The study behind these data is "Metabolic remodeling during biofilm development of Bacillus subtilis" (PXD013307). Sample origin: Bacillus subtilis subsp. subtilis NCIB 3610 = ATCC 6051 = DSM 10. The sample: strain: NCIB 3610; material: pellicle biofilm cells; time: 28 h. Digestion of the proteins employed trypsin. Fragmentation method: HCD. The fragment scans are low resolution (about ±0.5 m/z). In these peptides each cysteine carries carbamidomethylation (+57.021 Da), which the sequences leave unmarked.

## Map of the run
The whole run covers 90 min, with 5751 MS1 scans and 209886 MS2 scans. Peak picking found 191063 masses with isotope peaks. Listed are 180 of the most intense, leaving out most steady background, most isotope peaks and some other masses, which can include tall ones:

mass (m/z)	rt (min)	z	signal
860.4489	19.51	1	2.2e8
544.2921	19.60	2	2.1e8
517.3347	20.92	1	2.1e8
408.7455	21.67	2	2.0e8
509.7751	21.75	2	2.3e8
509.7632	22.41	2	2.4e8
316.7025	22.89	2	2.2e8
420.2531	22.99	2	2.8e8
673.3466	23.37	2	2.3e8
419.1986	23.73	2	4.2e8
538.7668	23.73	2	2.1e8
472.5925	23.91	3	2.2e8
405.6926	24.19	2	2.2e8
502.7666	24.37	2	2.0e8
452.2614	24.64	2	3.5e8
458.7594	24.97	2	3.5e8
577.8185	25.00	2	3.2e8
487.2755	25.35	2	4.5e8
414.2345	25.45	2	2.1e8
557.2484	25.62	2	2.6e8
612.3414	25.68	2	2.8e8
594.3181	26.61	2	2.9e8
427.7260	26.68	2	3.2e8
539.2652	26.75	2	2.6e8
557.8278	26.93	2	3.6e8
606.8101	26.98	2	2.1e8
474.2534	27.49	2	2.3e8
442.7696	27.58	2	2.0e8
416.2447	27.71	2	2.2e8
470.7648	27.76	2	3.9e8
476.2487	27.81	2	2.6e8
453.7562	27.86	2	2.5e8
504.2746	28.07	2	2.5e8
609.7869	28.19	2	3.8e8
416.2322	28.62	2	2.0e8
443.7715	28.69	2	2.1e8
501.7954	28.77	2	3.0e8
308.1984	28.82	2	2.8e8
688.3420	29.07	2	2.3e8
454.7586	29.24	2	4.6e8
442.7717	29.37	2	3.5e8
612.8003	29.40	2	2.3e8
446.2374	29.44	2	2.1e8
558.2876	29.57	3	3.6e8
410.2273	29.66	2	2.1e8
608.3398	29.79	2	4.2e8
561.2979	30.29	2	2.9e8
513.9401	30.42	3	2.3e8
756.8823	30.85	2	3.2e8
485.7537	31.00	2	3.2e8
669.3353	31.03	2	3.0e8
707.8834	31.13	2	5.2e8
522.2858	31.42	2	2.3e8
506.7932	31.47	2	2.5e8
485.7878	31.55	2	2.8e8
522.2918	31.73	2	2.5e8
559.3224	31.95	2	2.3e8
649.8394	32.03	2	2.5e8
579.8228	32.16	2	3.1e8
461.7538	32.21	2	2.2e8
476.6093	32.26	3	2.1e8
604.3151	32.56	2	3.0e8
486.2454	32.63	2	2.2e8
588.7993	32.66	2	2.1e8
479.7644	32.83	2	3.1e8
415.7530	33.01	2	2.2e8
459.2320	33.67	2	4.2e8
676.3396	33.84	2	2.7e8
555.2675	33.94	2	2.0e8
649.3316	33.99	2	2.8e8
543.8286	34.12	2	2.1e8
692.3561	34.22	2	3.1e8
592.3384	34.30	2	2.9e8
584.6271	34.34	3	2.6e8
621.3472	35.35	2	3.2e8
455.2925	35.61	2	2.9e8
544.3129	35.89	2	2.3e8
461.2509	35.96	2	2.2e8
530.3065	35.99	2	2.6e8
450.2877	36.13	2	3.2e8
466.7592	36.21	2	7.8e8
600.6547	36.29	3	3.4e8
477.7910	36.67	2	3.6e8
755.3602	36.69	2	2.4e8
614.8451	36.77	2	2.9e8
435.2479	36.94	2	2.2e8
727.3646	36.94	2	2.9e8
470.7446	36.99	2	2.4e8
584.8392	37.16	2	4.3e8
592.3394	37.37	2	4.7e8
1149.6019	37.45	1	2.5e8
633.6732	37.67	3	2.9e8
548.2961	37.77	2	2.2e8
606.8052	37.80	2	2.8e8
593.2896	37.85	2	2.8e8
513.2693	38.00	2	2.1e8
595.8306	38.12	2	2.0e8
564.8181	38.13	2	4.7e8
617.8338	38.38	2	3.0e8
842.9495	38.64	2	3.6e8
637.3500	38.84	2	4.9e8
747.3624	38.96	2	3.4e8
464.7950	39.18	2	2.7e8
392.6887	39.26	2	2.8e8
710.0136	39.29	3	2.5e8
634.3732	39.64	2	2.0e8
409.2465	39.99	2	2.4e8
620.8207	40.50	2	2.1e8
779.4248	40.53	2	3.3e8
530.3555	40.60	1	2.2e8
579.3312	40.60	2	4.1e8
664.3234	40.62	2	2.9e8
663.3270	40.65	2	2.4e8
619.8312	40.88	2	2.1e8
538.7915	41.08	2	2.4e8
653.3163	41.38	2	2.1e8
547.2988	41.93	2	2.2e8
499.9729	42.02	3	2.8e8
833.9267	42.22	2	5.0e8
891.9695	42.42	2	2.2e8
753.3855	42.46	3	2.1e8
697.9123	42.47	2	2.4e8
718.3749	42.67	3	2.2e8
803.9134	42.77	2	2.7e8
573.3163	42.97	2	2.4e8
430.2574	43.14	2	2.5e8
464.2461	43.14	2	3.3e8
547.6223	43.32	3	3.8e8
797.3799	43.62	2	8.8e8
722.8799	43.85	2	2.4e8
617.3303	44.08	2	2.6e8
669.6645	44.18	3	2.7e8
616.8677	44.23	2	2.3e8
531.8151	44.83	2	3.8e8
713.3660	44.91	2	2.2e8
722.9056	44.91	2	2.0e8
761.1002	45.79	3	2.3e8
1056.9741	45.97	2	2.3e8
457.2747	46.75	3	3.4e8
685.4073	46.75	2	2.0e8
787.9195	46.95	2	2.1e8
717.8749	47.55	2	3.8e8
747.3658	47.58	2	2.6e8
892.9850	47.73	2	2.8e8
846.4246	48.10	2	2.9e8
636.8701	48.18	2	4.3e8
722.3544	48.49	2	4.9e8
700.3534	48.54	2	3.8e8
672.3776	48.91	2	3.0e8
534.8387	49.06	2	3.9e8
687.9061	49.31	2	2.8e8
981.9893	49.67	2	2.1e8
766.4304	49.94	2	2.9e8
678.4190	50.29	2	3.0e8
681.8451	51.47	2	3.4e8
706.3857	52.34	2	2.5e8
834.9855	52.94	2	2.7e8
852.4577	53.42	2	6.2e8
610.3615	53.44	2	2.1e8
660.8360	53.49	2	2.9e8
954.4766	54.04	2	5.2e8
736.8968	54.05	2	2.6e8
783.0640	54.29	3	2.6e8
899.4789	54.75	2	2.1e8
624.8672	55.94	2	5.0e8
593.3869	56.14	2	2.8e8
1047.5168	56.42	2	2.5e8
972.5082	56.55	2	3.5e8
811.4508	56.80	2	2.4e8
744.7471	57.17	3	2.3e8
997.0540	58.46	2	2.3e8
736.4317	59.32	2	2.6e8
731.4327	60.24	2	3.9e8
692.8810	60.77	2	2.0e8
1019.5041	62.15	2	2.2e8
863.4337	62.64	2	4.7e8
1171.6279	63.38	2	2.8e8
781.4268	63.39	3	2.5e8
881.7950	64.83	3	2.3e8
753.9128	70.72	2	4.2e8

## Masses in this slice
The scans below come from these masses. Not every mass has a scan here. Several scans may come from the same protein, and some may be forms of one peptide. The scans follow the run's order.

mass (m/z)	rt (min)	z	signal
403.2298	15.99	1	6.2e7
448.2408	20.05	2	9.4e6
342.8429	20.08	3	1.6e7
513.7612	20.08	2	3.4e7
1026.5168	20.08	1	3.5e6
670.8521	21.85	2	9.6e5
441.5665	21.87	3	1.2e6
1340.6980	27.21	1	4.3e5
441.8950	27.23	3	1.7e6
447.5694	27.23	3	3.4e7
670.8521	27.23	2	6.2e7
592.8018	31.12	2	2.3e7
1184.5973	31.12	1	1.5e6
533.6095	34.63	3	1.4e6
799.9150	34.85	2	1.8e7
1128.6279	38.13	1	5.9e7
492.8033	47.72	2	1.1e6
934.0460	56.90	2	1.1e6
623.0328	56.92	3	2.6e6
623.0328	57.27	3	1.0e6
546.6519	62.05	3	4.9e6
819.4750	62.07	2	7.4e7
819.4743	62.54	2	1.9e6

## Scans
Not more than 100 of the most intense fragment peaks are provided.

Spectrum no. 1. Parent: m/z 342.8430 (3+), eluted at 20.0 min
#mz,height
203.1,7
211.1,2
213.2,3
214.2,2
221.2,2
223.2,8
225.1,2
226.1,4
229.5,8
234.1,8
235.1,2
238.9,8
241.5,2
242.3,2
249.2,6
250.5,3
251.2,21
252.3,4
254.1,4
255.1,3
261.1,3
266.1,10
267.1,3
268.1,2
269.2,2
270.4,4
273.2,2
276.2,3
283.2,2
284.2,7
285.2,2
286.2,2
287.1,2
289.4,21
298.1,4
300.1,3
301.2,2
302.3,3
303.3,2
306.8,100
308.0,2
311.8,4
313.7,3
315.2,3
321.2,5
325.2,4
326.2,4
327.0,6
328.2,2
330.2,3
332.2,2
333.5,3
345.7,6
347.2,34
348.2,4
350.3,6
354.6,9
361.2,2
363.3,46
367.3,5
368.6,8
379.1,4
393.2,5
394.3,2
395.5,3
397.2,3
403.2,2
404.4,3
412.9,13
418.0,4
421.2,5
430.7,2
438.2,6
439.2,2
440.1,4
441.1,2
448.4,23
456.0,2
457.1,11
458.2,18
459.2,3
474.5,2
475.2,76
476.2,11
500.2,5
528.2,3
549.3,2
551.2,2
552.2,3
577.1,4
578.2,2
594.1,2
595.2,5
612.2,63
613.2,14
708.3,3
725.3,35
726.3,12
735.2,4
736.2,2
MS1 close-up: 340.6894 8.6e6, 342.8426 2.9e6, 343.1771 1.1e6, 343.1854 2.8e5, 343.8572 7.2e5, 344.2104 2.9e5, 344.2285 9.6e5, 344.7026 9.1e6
Call: MAVLHQGDR, very high, 99%
Source protein: Alkanesulfonate monooxygenase (ssuD, P40402)
Fragment assignments: {"347.2": "y3", "475.2": "y4", "612.2": "y5", "306.8": "y5^2+", "725.3": "y6", "363.3": "y6^2+", "412.9": "y7^2+", "448.4": "y8^2+", "203.1": "b2", "552.2": "b5", "457.1": "y4-18", "458.2": "y4-17", "354.6": "y6-17^2+ or y6-18^2+", "459.2": "y4-17 iso1", "476.2": "y4 iso1", "613.2": "y5 iso1", "726.3": "y6 iso1"}

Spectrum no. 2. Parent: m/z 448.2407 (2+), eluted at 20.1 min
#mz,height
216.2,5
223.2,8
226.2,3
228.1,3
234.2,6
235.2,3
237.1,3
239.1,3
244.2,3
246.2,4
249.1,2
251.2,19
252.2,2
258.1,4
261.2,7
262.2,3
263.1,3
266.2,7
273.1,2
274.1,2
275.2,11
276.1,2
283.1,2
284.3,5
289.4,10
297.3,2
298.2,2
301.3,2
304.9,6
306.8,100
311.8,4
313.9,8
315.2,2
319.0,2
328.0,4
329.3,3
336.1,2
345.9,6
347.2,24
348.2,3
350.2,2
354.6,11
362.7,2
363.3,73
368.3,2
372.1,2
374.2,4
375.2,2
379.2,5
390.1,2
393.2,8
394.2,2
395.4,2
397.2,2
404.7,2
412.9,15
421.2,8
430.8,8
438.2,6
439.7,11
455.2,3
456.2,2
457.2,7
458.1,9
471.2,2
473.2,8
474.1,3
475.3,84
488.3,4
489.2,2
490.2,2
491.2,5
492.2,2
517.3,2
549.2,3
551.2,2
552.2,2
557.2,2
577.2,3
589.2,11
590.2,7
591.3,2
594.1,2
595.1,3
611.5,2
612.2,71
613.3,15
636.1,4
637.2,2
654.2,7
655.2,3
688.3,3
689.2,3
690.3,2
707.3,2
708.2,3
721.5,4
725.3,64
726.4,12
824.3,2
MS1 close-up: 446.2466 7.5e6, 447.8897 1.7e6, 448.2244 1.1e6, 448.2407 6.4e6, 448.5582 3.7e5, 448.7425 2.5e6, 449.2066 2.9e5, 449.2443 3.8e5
Against scan 1, this peptide measures about 131.04 Da lighter. The two peak together, so the shorter may have broken off the longer in the ion source. The peaks in common include scan 1's y3, y4, y5, y5^2+, y6, y6^2+ and y7^2+. Moved by the same mass: that scan's b5 to 421.2 (b4 here).
Call: AVLHQGDR, very high, 99%
Source protein: Alkanesulfonate monooxygenase (ssuD, P40402)
Fragment assignments: {"347.2": "y3", "475.3": "y4", "612.2": "y5", "306.8": "y5^2+", "725.3": "y6", "363.3": "y6^2+", "412.9": "y7^2+", "284.3": "b3", "421.2": "b4", "549.2": "b5", "275.2": "b5^2+", "457.2": "y4-18", "458.1": "y4-17", "266.2": "b3-18", "589.2": "b6-17", "613.3": "y5 iso1", "726.4": "y6 iso1"}

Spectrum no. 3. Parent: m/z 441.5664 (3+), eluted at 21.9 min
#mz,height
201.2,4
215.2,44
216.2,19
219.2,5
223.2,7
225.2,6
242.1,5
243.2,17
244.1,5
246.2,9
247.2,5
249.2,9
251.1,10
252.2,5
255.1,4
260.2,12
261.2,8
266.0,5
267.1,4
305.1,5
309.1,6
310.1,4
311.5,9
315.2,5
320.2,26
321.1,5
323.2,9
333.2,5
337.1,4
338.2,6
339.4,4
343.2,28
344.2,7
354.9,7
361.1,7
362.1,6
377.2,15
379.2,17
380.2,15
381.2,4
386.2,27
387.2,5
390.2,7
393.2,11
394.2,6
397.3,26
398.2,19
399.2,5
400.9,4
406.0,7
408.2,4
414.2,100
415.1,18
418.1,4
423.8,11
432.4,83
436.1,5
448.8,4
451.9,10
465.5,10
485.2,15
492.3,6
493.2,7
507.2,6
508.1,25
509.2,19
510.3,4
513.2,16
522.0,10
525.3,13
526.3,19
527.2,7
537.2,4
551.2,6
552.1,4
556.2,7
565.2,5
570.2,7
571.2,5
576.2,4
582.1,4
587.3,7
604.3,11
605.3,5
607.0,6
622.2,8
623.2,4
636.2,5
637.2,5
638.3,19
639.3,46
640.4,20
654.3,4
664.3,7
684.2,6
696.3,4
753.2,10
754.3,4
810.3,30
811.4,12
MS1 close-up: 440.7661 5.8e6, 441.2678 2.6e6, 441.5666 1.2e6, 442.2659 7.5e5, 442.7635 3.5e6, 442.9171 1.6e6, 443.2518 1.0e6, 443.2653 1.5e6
Call: RGEAVGNT(-h2o)YFVK, high, 90%
Source protein: Alkanesulfonate monooxygenase (ssuD, P40402)
Fragment assignments: {"246.2": "y2", "393.2": "y3", "556.2": "y4", "639.3": "y5", "320.2": "y5^2+", "377.2": "y6^2+", "810.3": "y7", "414.2": "b4", "513.2": "b5", "570.2": "b6", "684.2": "b7", "622.2": "y5-17", "386.2": "a4", "485.2": "a5", "415.1": "b4 iso1", "623.2": "y5-17 iso1", "640.4": "y5 iso1", "811.4": "y7 iso1"}

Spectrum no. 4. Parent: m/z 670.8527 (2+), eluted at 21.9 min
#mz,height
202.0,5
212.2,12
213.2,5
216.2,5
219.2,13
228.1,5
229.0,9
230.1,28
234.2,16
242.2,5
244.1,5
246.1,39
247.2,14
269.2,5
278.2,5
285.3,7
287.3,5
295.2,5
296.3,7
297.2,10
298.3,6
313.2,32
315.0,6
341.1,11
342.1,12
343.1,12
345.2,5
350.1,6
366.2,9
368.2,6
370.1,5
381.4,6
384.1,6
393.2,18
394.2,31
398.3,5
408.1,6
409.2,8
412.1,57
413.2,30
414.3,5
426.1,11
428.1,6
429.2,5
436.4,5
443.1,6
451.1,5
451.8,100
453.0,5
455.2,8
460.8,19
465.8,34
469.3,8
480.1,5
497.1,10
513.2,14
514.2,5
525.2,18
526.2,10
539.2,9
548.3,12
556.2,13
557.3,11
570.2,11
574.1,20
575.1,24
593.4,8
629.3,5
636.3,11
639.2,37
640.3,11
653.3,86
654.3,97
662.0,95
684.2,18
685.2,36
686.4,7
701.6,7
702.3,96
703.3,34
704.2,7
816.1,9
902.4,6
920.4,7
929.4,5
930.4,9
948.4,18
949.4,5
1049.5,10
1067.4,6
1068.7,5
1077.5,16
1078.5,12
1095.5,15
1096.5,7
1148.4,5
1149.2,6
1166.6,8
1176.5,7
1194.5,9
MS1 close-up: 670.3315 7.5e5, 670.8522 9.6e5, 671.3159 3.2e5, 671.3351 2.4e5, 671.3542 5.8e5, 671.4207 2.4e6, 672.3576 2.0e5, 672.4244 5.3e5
Compared with scan 3, the neutral mass is about 18.01 Da heavier. Shared peaks include that scan's b5, b6, b7, y2, y3 and y4.
Call: RGEAVGNTYFVK, very high, 99%
Source protein: Alkanesulfonate monooxygenase (ssuD, P40402)
Fragment assignments: {"246.1": "y2", "393.2": "y3", "556.2": "y4", "343.1": "b3", "513.2": "b5", "570.2": "b6", "684.2": "b7", "948.4": "b9", "1095.5": "b10", "548.3": "b10^2+", "1194.5": "b11", "228.1": "y2-18", "229.0": "y2-17", "539.2": "y4-17", "930.4": "b9-18", "1077.5": "b10-18", "1176.5": "b11-18", "920.4": "a9", "1067.4": "a10", "662.0": "precursor-18^2+", "514.2": "b5 iso1", "949.4": "b9 iso1", "1096.5": "b10 iso1"}

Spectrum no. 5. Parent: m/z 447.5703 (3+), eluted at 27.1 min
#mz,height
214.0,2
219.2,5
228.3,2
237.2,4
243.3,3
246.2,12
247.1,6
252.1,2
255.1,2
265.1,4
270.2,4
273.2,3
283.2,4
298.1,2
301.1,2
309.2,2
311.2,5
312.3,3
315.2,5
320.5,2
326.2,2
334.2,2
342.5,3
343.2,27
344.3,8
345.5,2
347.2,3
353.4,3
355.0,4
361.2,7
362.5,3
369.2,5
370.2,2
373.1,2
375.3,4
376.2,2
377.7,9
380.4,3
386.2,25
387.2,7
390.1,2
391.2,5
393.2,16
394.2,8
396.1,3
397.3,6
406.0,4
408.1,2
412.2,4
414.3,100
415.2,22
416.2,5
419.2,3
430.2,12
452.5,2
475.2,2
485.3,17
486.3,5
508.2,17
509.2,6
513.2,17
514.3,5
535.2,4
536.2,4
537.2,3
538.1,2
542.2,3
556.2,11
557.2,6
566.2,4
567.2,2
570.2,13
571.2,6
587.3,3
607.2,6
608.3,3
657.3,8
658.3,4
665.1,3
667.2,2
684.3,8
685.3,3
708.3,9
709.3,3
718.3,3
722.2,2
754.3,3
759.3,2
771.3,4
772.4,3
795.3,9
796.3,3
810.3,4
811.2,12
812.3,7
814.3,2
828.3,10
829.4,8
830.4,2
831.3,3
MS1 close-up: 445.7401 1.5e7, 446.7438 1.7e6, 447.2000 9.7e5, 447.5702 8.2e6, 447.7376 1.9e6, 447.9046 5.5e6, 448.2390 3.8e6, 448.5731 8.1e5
The same neutral mass as scan 4, at another charge, but 5 min later. The peaks in common include that scan's b5, b6, b7, y2, y3 and y4.
Call: RGEAVGNTYFVK, very high, 99%
Source protein: Alkanesulfonate monooxygenase (ssuD, P40402)
Fragment assignments: {"246.2": "y2", "393.2": "y3", "556.2": "y4", "657.3": "y5", "771.3": "y6", "386.2": "y6^2+", "828.3": "y7", "214.0": "b2", "414.3": "b4", "513.2": "b5", "570.2": "b6", "684.3": "b7", "415.2": "b4 iso1", "514.3": "b5 iso1", "571.2": "b6 iso1", "658.3": "y5 iso1", "685.3": "b7 iso1"}

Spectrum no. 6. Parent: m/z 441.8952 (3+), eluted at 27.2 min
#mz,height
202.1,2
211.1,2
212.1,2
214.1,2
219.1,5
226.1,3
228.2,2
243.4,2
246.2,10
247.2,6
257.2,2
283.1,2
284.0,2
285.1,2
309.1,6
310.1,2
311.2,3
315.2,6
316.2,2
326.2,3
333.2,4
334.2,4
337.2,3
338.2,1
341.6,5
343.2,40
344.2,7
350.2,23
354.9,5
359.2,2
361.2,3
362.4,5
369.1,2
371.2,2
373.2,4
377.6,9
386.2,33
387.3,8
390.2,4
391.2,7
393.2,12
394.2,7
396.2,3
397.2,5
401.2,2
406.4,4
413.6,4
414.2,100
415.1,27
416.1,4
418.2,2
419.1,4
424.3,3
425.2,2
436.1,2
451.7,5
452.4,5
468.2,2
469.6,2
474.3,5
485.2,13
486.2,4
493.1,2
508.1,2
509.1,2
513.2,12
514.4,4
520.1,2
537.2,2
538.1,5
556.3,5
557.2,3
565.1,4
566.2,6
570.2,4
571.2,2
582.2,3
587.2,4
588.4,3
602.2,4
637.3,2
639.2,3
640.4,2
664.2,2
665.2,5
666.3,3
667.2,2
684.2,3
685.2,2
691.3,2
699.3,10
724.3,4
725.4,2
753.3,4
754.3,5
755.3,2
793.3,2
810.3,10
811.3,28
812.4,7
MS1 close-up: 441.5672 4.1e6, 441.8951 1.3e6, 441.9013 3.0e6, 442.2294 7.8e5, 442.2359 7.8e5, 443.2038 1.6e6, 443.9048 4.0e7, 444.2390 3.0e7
Call: no confident match

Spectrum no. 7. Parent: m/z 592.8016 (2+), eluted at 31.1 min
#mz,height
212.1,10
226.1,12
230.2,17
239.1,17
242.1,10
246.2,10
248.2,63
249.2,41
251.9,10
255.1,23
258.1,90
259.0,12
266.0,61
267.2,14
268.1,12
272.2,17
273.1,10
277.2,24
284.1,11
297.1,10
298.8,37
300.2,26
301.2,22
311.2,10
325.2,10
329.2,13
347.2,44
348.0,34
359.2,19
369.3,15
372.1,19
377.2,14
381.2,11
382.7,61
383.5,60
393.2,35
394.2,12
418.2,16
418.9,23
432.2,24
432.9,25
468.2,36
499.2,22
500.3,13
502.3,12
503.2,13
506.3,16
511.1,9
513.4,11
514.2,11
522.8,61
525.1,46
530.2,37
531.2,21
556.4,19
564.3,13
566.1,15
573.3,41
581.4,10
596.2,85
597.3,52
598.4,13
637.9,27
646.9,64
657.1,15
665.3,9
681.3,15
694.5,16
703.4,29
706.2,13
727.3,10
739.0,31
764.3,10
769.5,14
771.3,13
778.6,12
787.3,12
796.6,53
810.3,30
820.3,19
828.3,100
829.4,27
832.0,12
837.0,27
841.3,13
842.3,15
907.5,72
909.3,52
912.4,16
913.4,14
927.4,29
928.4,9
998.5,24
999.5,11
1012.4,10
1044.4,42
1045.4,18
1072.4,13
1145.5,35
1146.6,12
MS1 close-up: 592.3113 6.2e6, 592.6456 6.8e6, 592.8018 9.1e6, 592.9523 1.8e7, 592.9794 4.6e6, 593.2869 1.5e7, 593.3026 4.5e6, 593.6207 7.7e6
Relative to scan 5, the neutral mass is about 156.10 Da lighter. Shared peaks include that scan's y2, y3, y4, y6 and y7. Moved by the same mass: that scan's b4 to 258.1 (b3 here).
Call: GEAVGNTYFVK, high, 90%
Source protein: Alkanesulfonate monooxygenase (ssuD, P40402)
Fragment assignments: {"246.2": "y2", "393.2": "y3", "556.4": "y4", "771.3": "y6", "828.3": "y7", "927.4": "y8", "998.5": "y9", "258.1": "b3", "230.2": "a3", "329.2": "a4 or y5^2+", "394.2": "y3 iso1", "829.4": "y7 iso1", "928.4": "y8 iso1", "999.5": "y9 iso1"}

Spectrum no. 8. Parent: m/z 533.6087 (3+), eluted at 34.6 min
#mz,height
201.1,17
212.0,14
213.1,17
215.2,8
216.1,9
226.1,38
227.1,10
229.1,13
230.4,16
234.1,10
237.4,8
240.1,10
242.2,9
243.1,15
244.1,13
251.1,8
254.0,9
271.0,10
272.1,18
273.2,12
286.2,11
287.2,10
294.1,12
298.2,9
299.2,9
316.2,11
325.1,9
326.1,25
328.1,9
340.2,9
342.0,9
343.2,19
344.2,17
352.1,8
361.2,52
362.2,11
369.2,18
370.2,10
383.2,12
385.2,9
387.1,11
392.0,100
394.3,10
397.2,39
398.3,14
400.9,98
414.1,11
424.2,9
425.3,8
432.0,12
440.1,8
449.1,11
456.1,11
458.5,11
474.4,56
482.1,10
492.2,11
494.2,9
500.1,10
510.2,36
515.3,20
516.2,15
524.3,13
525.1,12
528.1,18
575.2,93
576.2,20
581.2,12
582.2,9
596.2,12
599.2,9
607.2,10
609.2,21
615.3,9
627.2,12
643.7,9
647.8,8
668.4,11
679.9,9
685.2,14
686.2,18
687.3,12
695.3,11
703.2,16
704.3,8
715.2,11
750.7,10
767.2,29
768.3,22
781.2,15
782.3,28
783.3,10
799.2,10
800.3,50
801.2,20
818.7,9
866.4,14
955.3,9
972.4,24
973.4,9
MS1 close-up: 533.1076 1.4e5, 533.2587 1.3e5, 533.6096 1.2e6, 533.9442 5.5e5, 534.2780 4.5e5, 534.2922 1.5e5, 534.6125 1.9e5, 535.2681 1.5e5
Call: GGAGTALVGDPQTIADR, very high, 99%
Source protein: Alkanesulfonate monooxygenase (ssuD, P40402)
Fragment assignments: {"361.2": "y3", "474.4": "y4", "575.2": "y5", "703.2": "y6", "800.3": "y7", "972.4": "y9", "243.1": "b4", "627.2": "b8", "799.2": "b10", "397.2": "b6-18", "510.2": "b7-18", "362.2": "y3 iso1", "398.3": "b6-18 iso1", "576.2": "y5 iso1", "704.3": "y6 iso1", "801.2": "y7 iso1", "973.4": "y9 iso1"}

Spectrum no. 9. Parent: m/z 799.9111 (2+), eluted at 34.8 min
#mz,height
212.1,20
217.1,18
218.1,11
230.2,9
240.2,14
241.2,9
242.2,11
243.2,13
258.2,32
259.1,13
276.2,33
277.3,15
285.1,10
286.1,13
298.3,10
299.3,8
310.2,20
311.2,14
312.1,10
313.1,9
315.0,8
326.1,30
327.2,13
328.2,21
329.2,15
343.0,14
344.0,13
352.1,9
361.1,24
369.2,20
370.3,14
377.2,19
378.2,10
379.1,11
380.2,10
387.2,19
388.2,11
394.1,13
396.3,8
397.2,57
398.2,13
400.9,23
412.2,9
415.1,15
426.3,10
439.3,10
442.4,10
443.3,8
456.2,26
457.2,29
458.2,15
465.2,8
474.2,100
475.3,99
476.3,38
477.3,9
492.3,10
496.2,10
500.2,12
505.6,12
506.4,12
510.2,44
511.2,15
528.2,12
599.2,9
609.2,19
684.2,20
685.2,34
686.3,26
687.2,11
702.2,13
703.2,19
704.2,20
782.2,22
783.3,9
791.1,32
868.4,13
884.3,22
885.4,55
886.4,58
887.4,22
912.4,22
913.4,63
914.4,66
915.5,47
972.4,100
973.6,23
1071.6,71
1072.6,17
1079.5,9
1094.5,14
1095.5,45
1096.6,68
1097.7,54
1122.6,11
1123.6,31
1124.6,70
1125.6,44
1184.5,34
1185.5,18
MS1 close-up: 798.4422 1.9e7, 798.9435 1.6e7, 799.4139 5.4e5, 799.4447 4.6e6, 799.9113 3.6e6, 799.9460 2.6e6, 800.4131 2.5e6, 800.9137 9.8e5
The same neutral mass as scan 8, in a different charge state and at about the same time. The peaks in common include scan 8's b4, y3, y4, y6 and y9.
Call: GGAGTALVGDPQTIADR, very high, 99%
Source protein: Alkanesulfonate monooxygenase (ssuD, P40402)
Fragment assignments: {"361.1": "y3", "474.2": "y4", "703.2": "y6", "972.4": "y9", "1071.6": "y10", "1184.5": "y11", "243.2": "b4", "415.1": "b6", "528.2": "b7", "457.2": "y4-17", "326.1": "b5-18", "397.2": "b6-18", "510.2": "b7-18", "609.2": "b8-18", "387.2": "a6", "500.2": "a7", "791.1": "precursor-18^2+", "398.2": "b6-18 iso1", "511.2": "b7-18 iso1", "973.6": "y9 iso1", "1072.6": "y10 iso1", "1185.5": "y11 iso1"}

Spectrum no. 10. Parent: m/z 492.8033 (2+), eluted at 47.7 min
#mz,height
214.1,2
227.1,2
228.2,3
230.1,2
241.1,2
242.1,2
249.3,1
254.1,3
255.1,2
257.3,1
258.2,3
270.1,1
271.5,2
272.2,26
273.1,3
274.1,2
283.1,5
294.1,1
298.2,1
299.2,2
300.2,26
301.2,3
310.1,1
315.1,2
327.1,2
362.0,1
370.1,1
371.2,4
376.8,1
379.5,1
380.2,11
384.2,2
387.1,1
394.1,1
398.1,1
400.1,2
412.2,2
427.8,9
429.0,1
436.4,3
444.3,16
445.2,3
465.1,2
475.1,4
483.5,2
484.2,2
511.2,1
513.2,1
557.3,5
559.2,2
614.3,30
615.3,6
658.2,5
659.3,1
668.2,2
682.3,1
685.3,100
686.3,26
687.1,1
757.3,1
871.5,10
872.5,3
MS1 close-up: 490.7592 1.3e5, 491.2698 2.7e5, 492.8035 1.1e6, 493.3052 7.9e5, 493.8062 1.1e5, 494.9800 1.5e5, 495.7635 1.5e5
Call: LWAGIGLVR, very high, 99%
Source protein: Alkanesulfonate monooxygenase (ssuD, P40402)
Fragment assignments: {"444.3": "y4", "557.3": "y5", "614.3": "y6", "685.3": "y7", "871.5": "y8", "436.4": "y8^2+", "300.2": "b2", "371.2": "b3", "272.2": "a2", "445.2": "y4 iso1", "615.3": "y6 iso1", "686.3": "y7 iso1", "872.5": "y8 iso1"}

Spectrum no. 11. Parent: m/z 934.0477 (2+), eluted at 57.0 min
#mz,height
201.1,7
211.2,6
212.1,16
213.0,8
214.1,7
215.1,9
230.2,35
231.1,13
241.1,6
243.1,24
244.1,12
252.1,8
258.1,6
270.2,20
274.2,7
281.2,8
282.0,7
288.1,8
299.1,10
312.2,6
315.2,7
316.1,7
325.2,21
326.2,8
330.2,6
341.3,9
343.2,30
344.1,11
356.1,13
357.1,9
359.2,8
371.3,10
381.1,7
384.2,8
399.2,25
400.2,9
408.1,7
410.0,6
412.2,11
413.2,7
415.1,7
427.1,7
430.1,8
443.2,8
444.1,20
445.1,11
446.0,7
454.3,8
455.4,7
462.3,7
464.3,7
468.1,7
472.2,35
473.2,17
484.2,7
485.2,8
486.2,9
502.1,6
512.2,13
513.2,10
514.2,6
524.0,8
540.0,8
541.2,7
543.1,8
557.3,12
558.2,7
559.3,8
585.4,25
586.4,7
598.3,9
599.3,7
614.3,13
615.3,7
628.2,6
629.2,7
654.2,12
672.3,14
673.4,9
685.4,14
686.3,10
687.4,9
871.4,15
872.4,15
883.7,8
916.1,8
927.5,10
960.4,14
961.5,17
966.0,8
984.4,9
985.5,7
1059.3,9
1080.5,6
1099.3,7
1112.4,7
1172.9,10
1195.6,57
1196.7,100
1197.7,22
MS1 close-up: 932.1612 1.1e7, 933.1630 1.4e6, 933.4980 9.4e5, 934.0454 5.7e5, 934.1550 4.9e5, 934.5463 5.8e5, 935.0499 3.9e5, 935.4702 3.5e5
Against scan 10, the neutral mass is about 882.49 Da heavier. Recurring here: scan 10's y5, y6, y7 and y8.
Call: TKLEISPNLWAGIGLVR, very high, 99%
Source protein: Alkanesulfonate monooxygenase (ssuD, P40402)
Fragment assignments: {"274.2": "y2", "557.3": "y5", "614.3": "y6", "685.4": "y7", "871.4": "y8", "984.4": "y9", "1195.6": "y11", "598.3": "y11^2+", "230.2": "b2", "343.2": "b3", "472.2": "b4", "585.4": "b5", "672.3": "b6", "1080.5": "y10-18", "212.1": "b2-18", "325.2": "b3-18", "315.2": "a3", "444.1": "y4 or a4", "586.4": "b5 iso1", "615.3": "y6 iso1"}

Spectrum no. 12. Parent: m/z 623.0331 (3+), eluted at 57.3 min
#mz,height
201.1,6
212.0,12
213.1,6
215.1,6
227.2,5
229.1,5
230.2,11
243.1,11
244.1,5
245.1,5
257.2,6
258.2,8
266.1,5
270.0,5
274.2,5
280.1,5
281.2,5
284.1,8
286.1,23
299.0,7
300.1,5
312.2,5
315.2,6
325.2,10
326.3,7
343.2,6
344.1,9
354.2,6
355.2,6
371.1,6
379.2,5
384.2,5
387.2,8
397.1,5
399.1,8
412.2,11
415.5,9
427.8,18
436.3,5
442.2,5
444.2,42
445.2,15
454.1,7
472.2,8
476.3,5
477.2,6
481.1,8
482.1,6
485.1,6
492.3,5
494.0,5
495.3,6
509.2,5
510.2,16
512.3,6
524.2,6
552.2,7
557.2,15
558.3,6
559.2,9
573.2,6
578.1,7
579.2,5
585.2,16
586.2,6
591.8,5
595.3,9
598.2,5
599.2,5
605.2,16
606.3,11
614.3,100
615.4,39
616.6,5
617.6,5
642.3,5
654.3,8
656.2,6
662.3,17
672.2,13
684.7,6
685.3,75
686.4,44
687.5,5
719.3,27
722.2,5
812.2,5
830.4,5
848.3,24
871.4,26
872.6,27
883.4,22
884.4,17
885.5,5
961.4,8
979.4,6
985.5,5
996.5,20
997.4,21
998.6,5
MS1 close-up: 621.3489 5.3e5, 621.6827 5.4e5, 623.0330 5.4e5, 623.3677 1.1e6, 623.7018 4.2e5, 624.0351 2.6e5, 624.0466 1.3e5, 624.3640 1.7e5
The same neutral mass as scan 11, in a different charge state and at about the same time. The peaks in common include scan 11's b2, b3, b4, b5, b6, y6, y7 and y8.
Call: TKLEISPNLWAGIGLVR, very high, 99%
Source protein: Alkanesulfonate monooxygenase (ssuD, P40402)
Fragment assignments: {"387.2": "y3", "444.2": "y4", "614.3": "y6", "685.3": "y7", "871.4": "y8", "230.2": "b2", "343.2": "b3", "472.2": "b4", "585.2": "b5", "672.2": "b6", "442.2": "b8^2+", "996.5": "b9", "212.0": "b2-18", "325.2": "b3-18", "454.1": "b4-18", "654.3": "b6-18", "315.2": "a3", "557.2": "y5 or a5", "883.4": "b8 or y16^2+", "445.2": "y4 iso1", "586.2": "b5 iso1", "615.4": "y6 iso1", "686.4": "y7 iso1"}

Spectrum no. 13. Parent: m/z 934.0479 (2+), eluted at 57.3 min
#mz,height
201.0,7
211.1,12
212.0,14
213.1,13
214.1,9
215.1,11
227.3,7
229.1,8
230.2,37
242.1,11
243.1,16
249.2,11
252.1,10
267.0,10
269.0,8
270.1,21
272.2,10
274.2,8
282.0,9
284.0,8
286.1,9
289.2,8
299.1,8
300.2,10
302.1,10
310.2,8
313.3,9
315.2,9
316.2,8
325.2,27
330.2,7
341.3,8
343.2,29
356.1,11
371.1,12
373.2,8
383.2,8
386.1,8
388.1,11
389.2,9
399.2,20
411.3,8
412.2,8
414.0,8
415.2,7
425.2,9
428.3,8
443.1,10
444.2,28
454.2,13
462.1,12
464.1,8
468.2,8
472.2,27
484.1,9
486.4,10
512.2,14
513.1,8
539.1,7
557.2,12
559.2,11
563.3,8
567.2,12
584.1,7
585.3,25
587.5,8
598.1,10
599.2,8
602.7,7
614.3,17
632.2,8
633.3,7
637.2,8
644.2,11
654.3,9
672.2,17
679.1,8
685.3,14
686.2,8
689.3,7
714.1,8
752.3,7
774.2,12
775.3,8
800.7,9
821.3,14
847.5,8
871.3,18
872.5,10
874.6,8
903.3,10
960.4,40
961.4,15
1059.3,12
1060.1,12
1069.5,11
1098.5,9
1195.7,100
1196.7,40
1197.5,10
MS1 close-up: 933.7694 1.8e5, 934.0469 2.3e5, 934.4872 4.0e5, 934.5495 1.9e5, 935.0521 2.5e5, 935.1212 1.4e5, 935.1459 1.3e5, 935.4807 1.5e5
The same precursor as scan 11 and at about the same time. Shared peaks include that scan's b5, b6, y2, y5, y6, y7, y8 and y11.
Call: TKLEISPNLWAGIGLVR, very high, 99%
Source protein: Alkanesulfonate monooxygenase (ssuD, P40402)
Fragment assignments: {"274.2": "y2", "444.2": "y4", "557.2": "y5", "614.3": "y6", "685.3": "y7", "871.3": "y8", "1098.5": "y10", "1195.7": "y11", "230.2": "b2", "343.2": "b3", "472.2": "b4", "585.3": "b5", "672.2": "b6", "689.3": "y13-18^2+", "212.0": "b2-18", "325.2": "b3-18", "454.2": "b4-18", "567.2": "b5-18", "654.3": "b6-18", "752.3": "b7-17", "315.2": "a3", "644.2": "a6", "872.5": "y8 iso1", "1196.7": "y11 iso1"}

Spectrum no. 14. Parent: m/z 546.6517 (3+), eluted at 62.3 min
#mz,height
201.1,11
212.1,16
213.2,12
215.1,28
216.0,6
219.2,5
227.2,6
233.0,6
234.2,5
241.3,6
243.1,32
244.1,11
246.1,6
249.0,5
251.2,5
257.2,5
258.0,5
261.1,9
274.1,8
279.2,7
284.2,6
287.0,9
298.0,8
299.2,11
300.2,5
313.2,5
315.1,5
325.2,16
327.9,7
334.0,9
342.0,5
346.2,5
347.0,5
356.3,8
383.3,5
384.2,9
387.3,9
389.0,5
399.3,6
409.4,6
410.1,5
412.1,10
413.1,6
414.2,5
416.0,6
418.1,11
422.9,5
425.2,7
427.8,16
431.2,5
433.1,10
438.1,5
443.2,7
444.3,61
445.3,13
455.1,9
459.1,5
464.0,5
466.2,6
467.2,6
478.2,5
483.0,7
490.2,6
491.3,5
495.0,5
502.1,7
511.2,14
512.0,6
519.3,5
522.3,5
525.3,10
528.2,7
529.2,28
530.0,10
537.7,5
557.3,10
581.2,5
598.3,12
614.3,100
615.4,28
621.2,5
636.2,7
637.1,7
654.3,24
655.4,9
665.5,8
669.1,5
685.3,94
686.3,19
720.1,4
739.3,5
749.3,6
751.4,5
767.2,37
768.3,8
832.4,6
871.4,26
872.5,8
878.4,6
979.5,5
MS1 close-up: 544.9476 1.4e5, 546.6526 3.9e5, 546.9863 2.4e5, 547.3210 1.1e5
Relative to scan 12, the neutral mass is about 229.14 Da lighter. Recurring here: scan 12's y3, y4, y6, y7 and y8. Shifted by that mass: scan 12's b4 to 243.1 (b2 here), b6 to 443.2 (b4 here), b9 to 767.2 (b7 here).
Call: LEISPNLWAGIGLVR, very high, 99%
Source protein: Alkanesulfonate monooxygenase (ssuD, P40402)
Fragment assignments: {"274.1": "y2", "387.3": "y3", "444.3": "y4", "557.3": "y5", "614.3": "y6", "685.3": "y7", "871.4": "y8", "243.1": "b2", "443.2": "b4", "654.3": "b6", "767.2": "b7", "384.2": "b7^2+", "215.1": "a2", "598.3": "y11^2+ or b11^2+", "445.3": "y4 iso1", "615.4": "y6 iso1", "655.4": "b6 iso1", "686.3": "y7 iso1", "768.3": "b7 iso1", "872.5": "y8 iso1"}

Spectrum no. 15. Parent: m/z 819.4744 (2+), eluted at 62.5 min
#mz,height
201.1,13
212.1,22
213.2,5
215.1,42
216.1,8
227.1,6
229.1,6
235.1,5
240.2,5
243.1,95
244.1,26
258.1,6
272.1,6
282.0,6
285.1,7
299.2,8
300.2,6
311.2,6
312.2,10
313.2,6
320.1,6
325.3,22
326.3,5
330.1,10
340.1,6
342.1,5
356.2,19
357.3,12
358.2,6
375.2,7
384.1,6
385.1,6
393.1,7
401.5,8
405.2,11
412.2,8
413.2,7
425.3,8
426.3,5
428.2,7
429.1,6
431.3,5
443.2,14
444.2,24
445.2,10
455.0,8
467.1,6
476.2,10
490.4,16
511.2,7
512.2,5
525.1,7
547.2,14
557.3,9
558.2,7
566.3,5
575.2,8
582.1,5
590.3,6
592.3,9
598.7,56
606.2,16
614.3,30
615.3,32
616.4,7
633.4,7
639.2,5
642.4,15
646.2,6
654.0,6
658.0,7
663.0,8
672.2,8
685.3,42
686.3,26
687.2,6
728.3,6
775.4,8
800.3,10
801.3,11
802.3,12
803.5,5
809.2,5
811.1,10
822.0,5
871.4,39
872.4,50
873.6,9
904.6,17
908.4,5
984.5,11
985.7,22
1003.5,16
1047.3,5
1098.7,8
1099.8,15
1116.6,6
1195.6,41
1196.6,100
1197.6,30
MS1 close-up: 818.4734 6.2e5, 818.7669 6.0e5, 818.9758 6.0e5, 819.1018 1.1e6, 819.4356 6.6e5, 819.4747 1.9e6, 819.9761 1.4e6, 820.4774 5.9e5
The same neutral mass as scan 14, in a different charge state and at about the same time. The peaks in common include that scan's b2, b4, y4, y5, y6, y7 and y8.
Call: LEISPNLWAGIGLVR, very high, 99%
Source protein: Alkanesulfonate monooxygenase (ssuD, P40402)
Fragment assignments: {"444.2": "y4", "557.3": "y5", "614.3": "y6", "685.3": "y7", "871.4": "y8", "984.5": "y9", "1098.7": "y10", "1195.6": "y11", "598.7": "y11^2+", "243.1": "b2", "356.2": "b3", "443.2": "b4", "425.3": "b4-18", "215.1": "a2"}

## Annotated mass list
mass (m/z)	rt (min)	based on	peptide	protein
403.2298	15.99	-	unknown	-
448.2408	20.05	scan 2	AVLHQGDR	ssuD
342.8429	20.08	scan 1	MAVLHQGDR	ssuD
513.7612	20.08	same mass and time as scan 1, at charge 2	MAVLHQGDR	ssuD
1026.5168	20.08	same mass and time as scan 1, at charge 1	MAVLHQGDR	ssuD
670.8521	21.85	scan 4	RGEAVGNTYFVK	ssuD
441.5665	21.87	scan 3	RGEAVGNT(-h2o)YFVK	ssuD
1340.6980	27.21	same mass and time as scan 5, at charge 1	RGEAVGNTYFVK	ssuD
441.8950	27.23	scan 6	unknown	-
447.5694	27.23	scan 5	RGEAVGNTYFVK	ssuD
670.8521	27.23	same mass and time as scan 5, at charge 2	RGEAVGNTYFVK	ssuD
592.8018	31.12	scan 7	GEAVGNTYFVK	ssuD
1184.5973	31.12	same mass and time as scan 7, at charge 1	GEAVGNTYFVK	ssuD
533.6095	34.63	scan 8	GGAGTALVGDPQTIADR	ssuD
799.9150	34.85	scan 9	GGAGTALVGDPQTIADR	ssuD
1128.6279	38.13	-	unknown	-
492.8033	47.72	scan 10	LWAGIGLVR	ssuD
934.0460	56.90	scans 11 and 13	TKLEISPNLWAGIGLVR	ssuD
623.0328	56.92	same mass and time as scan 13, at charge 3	TKLEISPNLWAGIGLVR	ssuD
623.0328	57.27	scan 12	TKLEISPNLWAGIGLVR	ssuD
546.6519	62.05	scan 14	LEISPNLWAGIGLVR	ssuD
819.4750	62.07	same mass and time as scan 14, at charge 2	LEISPNLWAGIGLVR	ssuD
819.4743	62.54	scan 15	LEISPNLWAGIGLVR	ssuD

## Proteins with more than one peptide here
- Scans 1, 2, 3, 4, 5, 7, 8, 9, 10, 11, 12, 13, 14 and 15: 8 peptides of Alkanesulfonate monooxygenase (ssuD, P40402). These scans cover residues 271-313 and 361-372 of its 376 residues.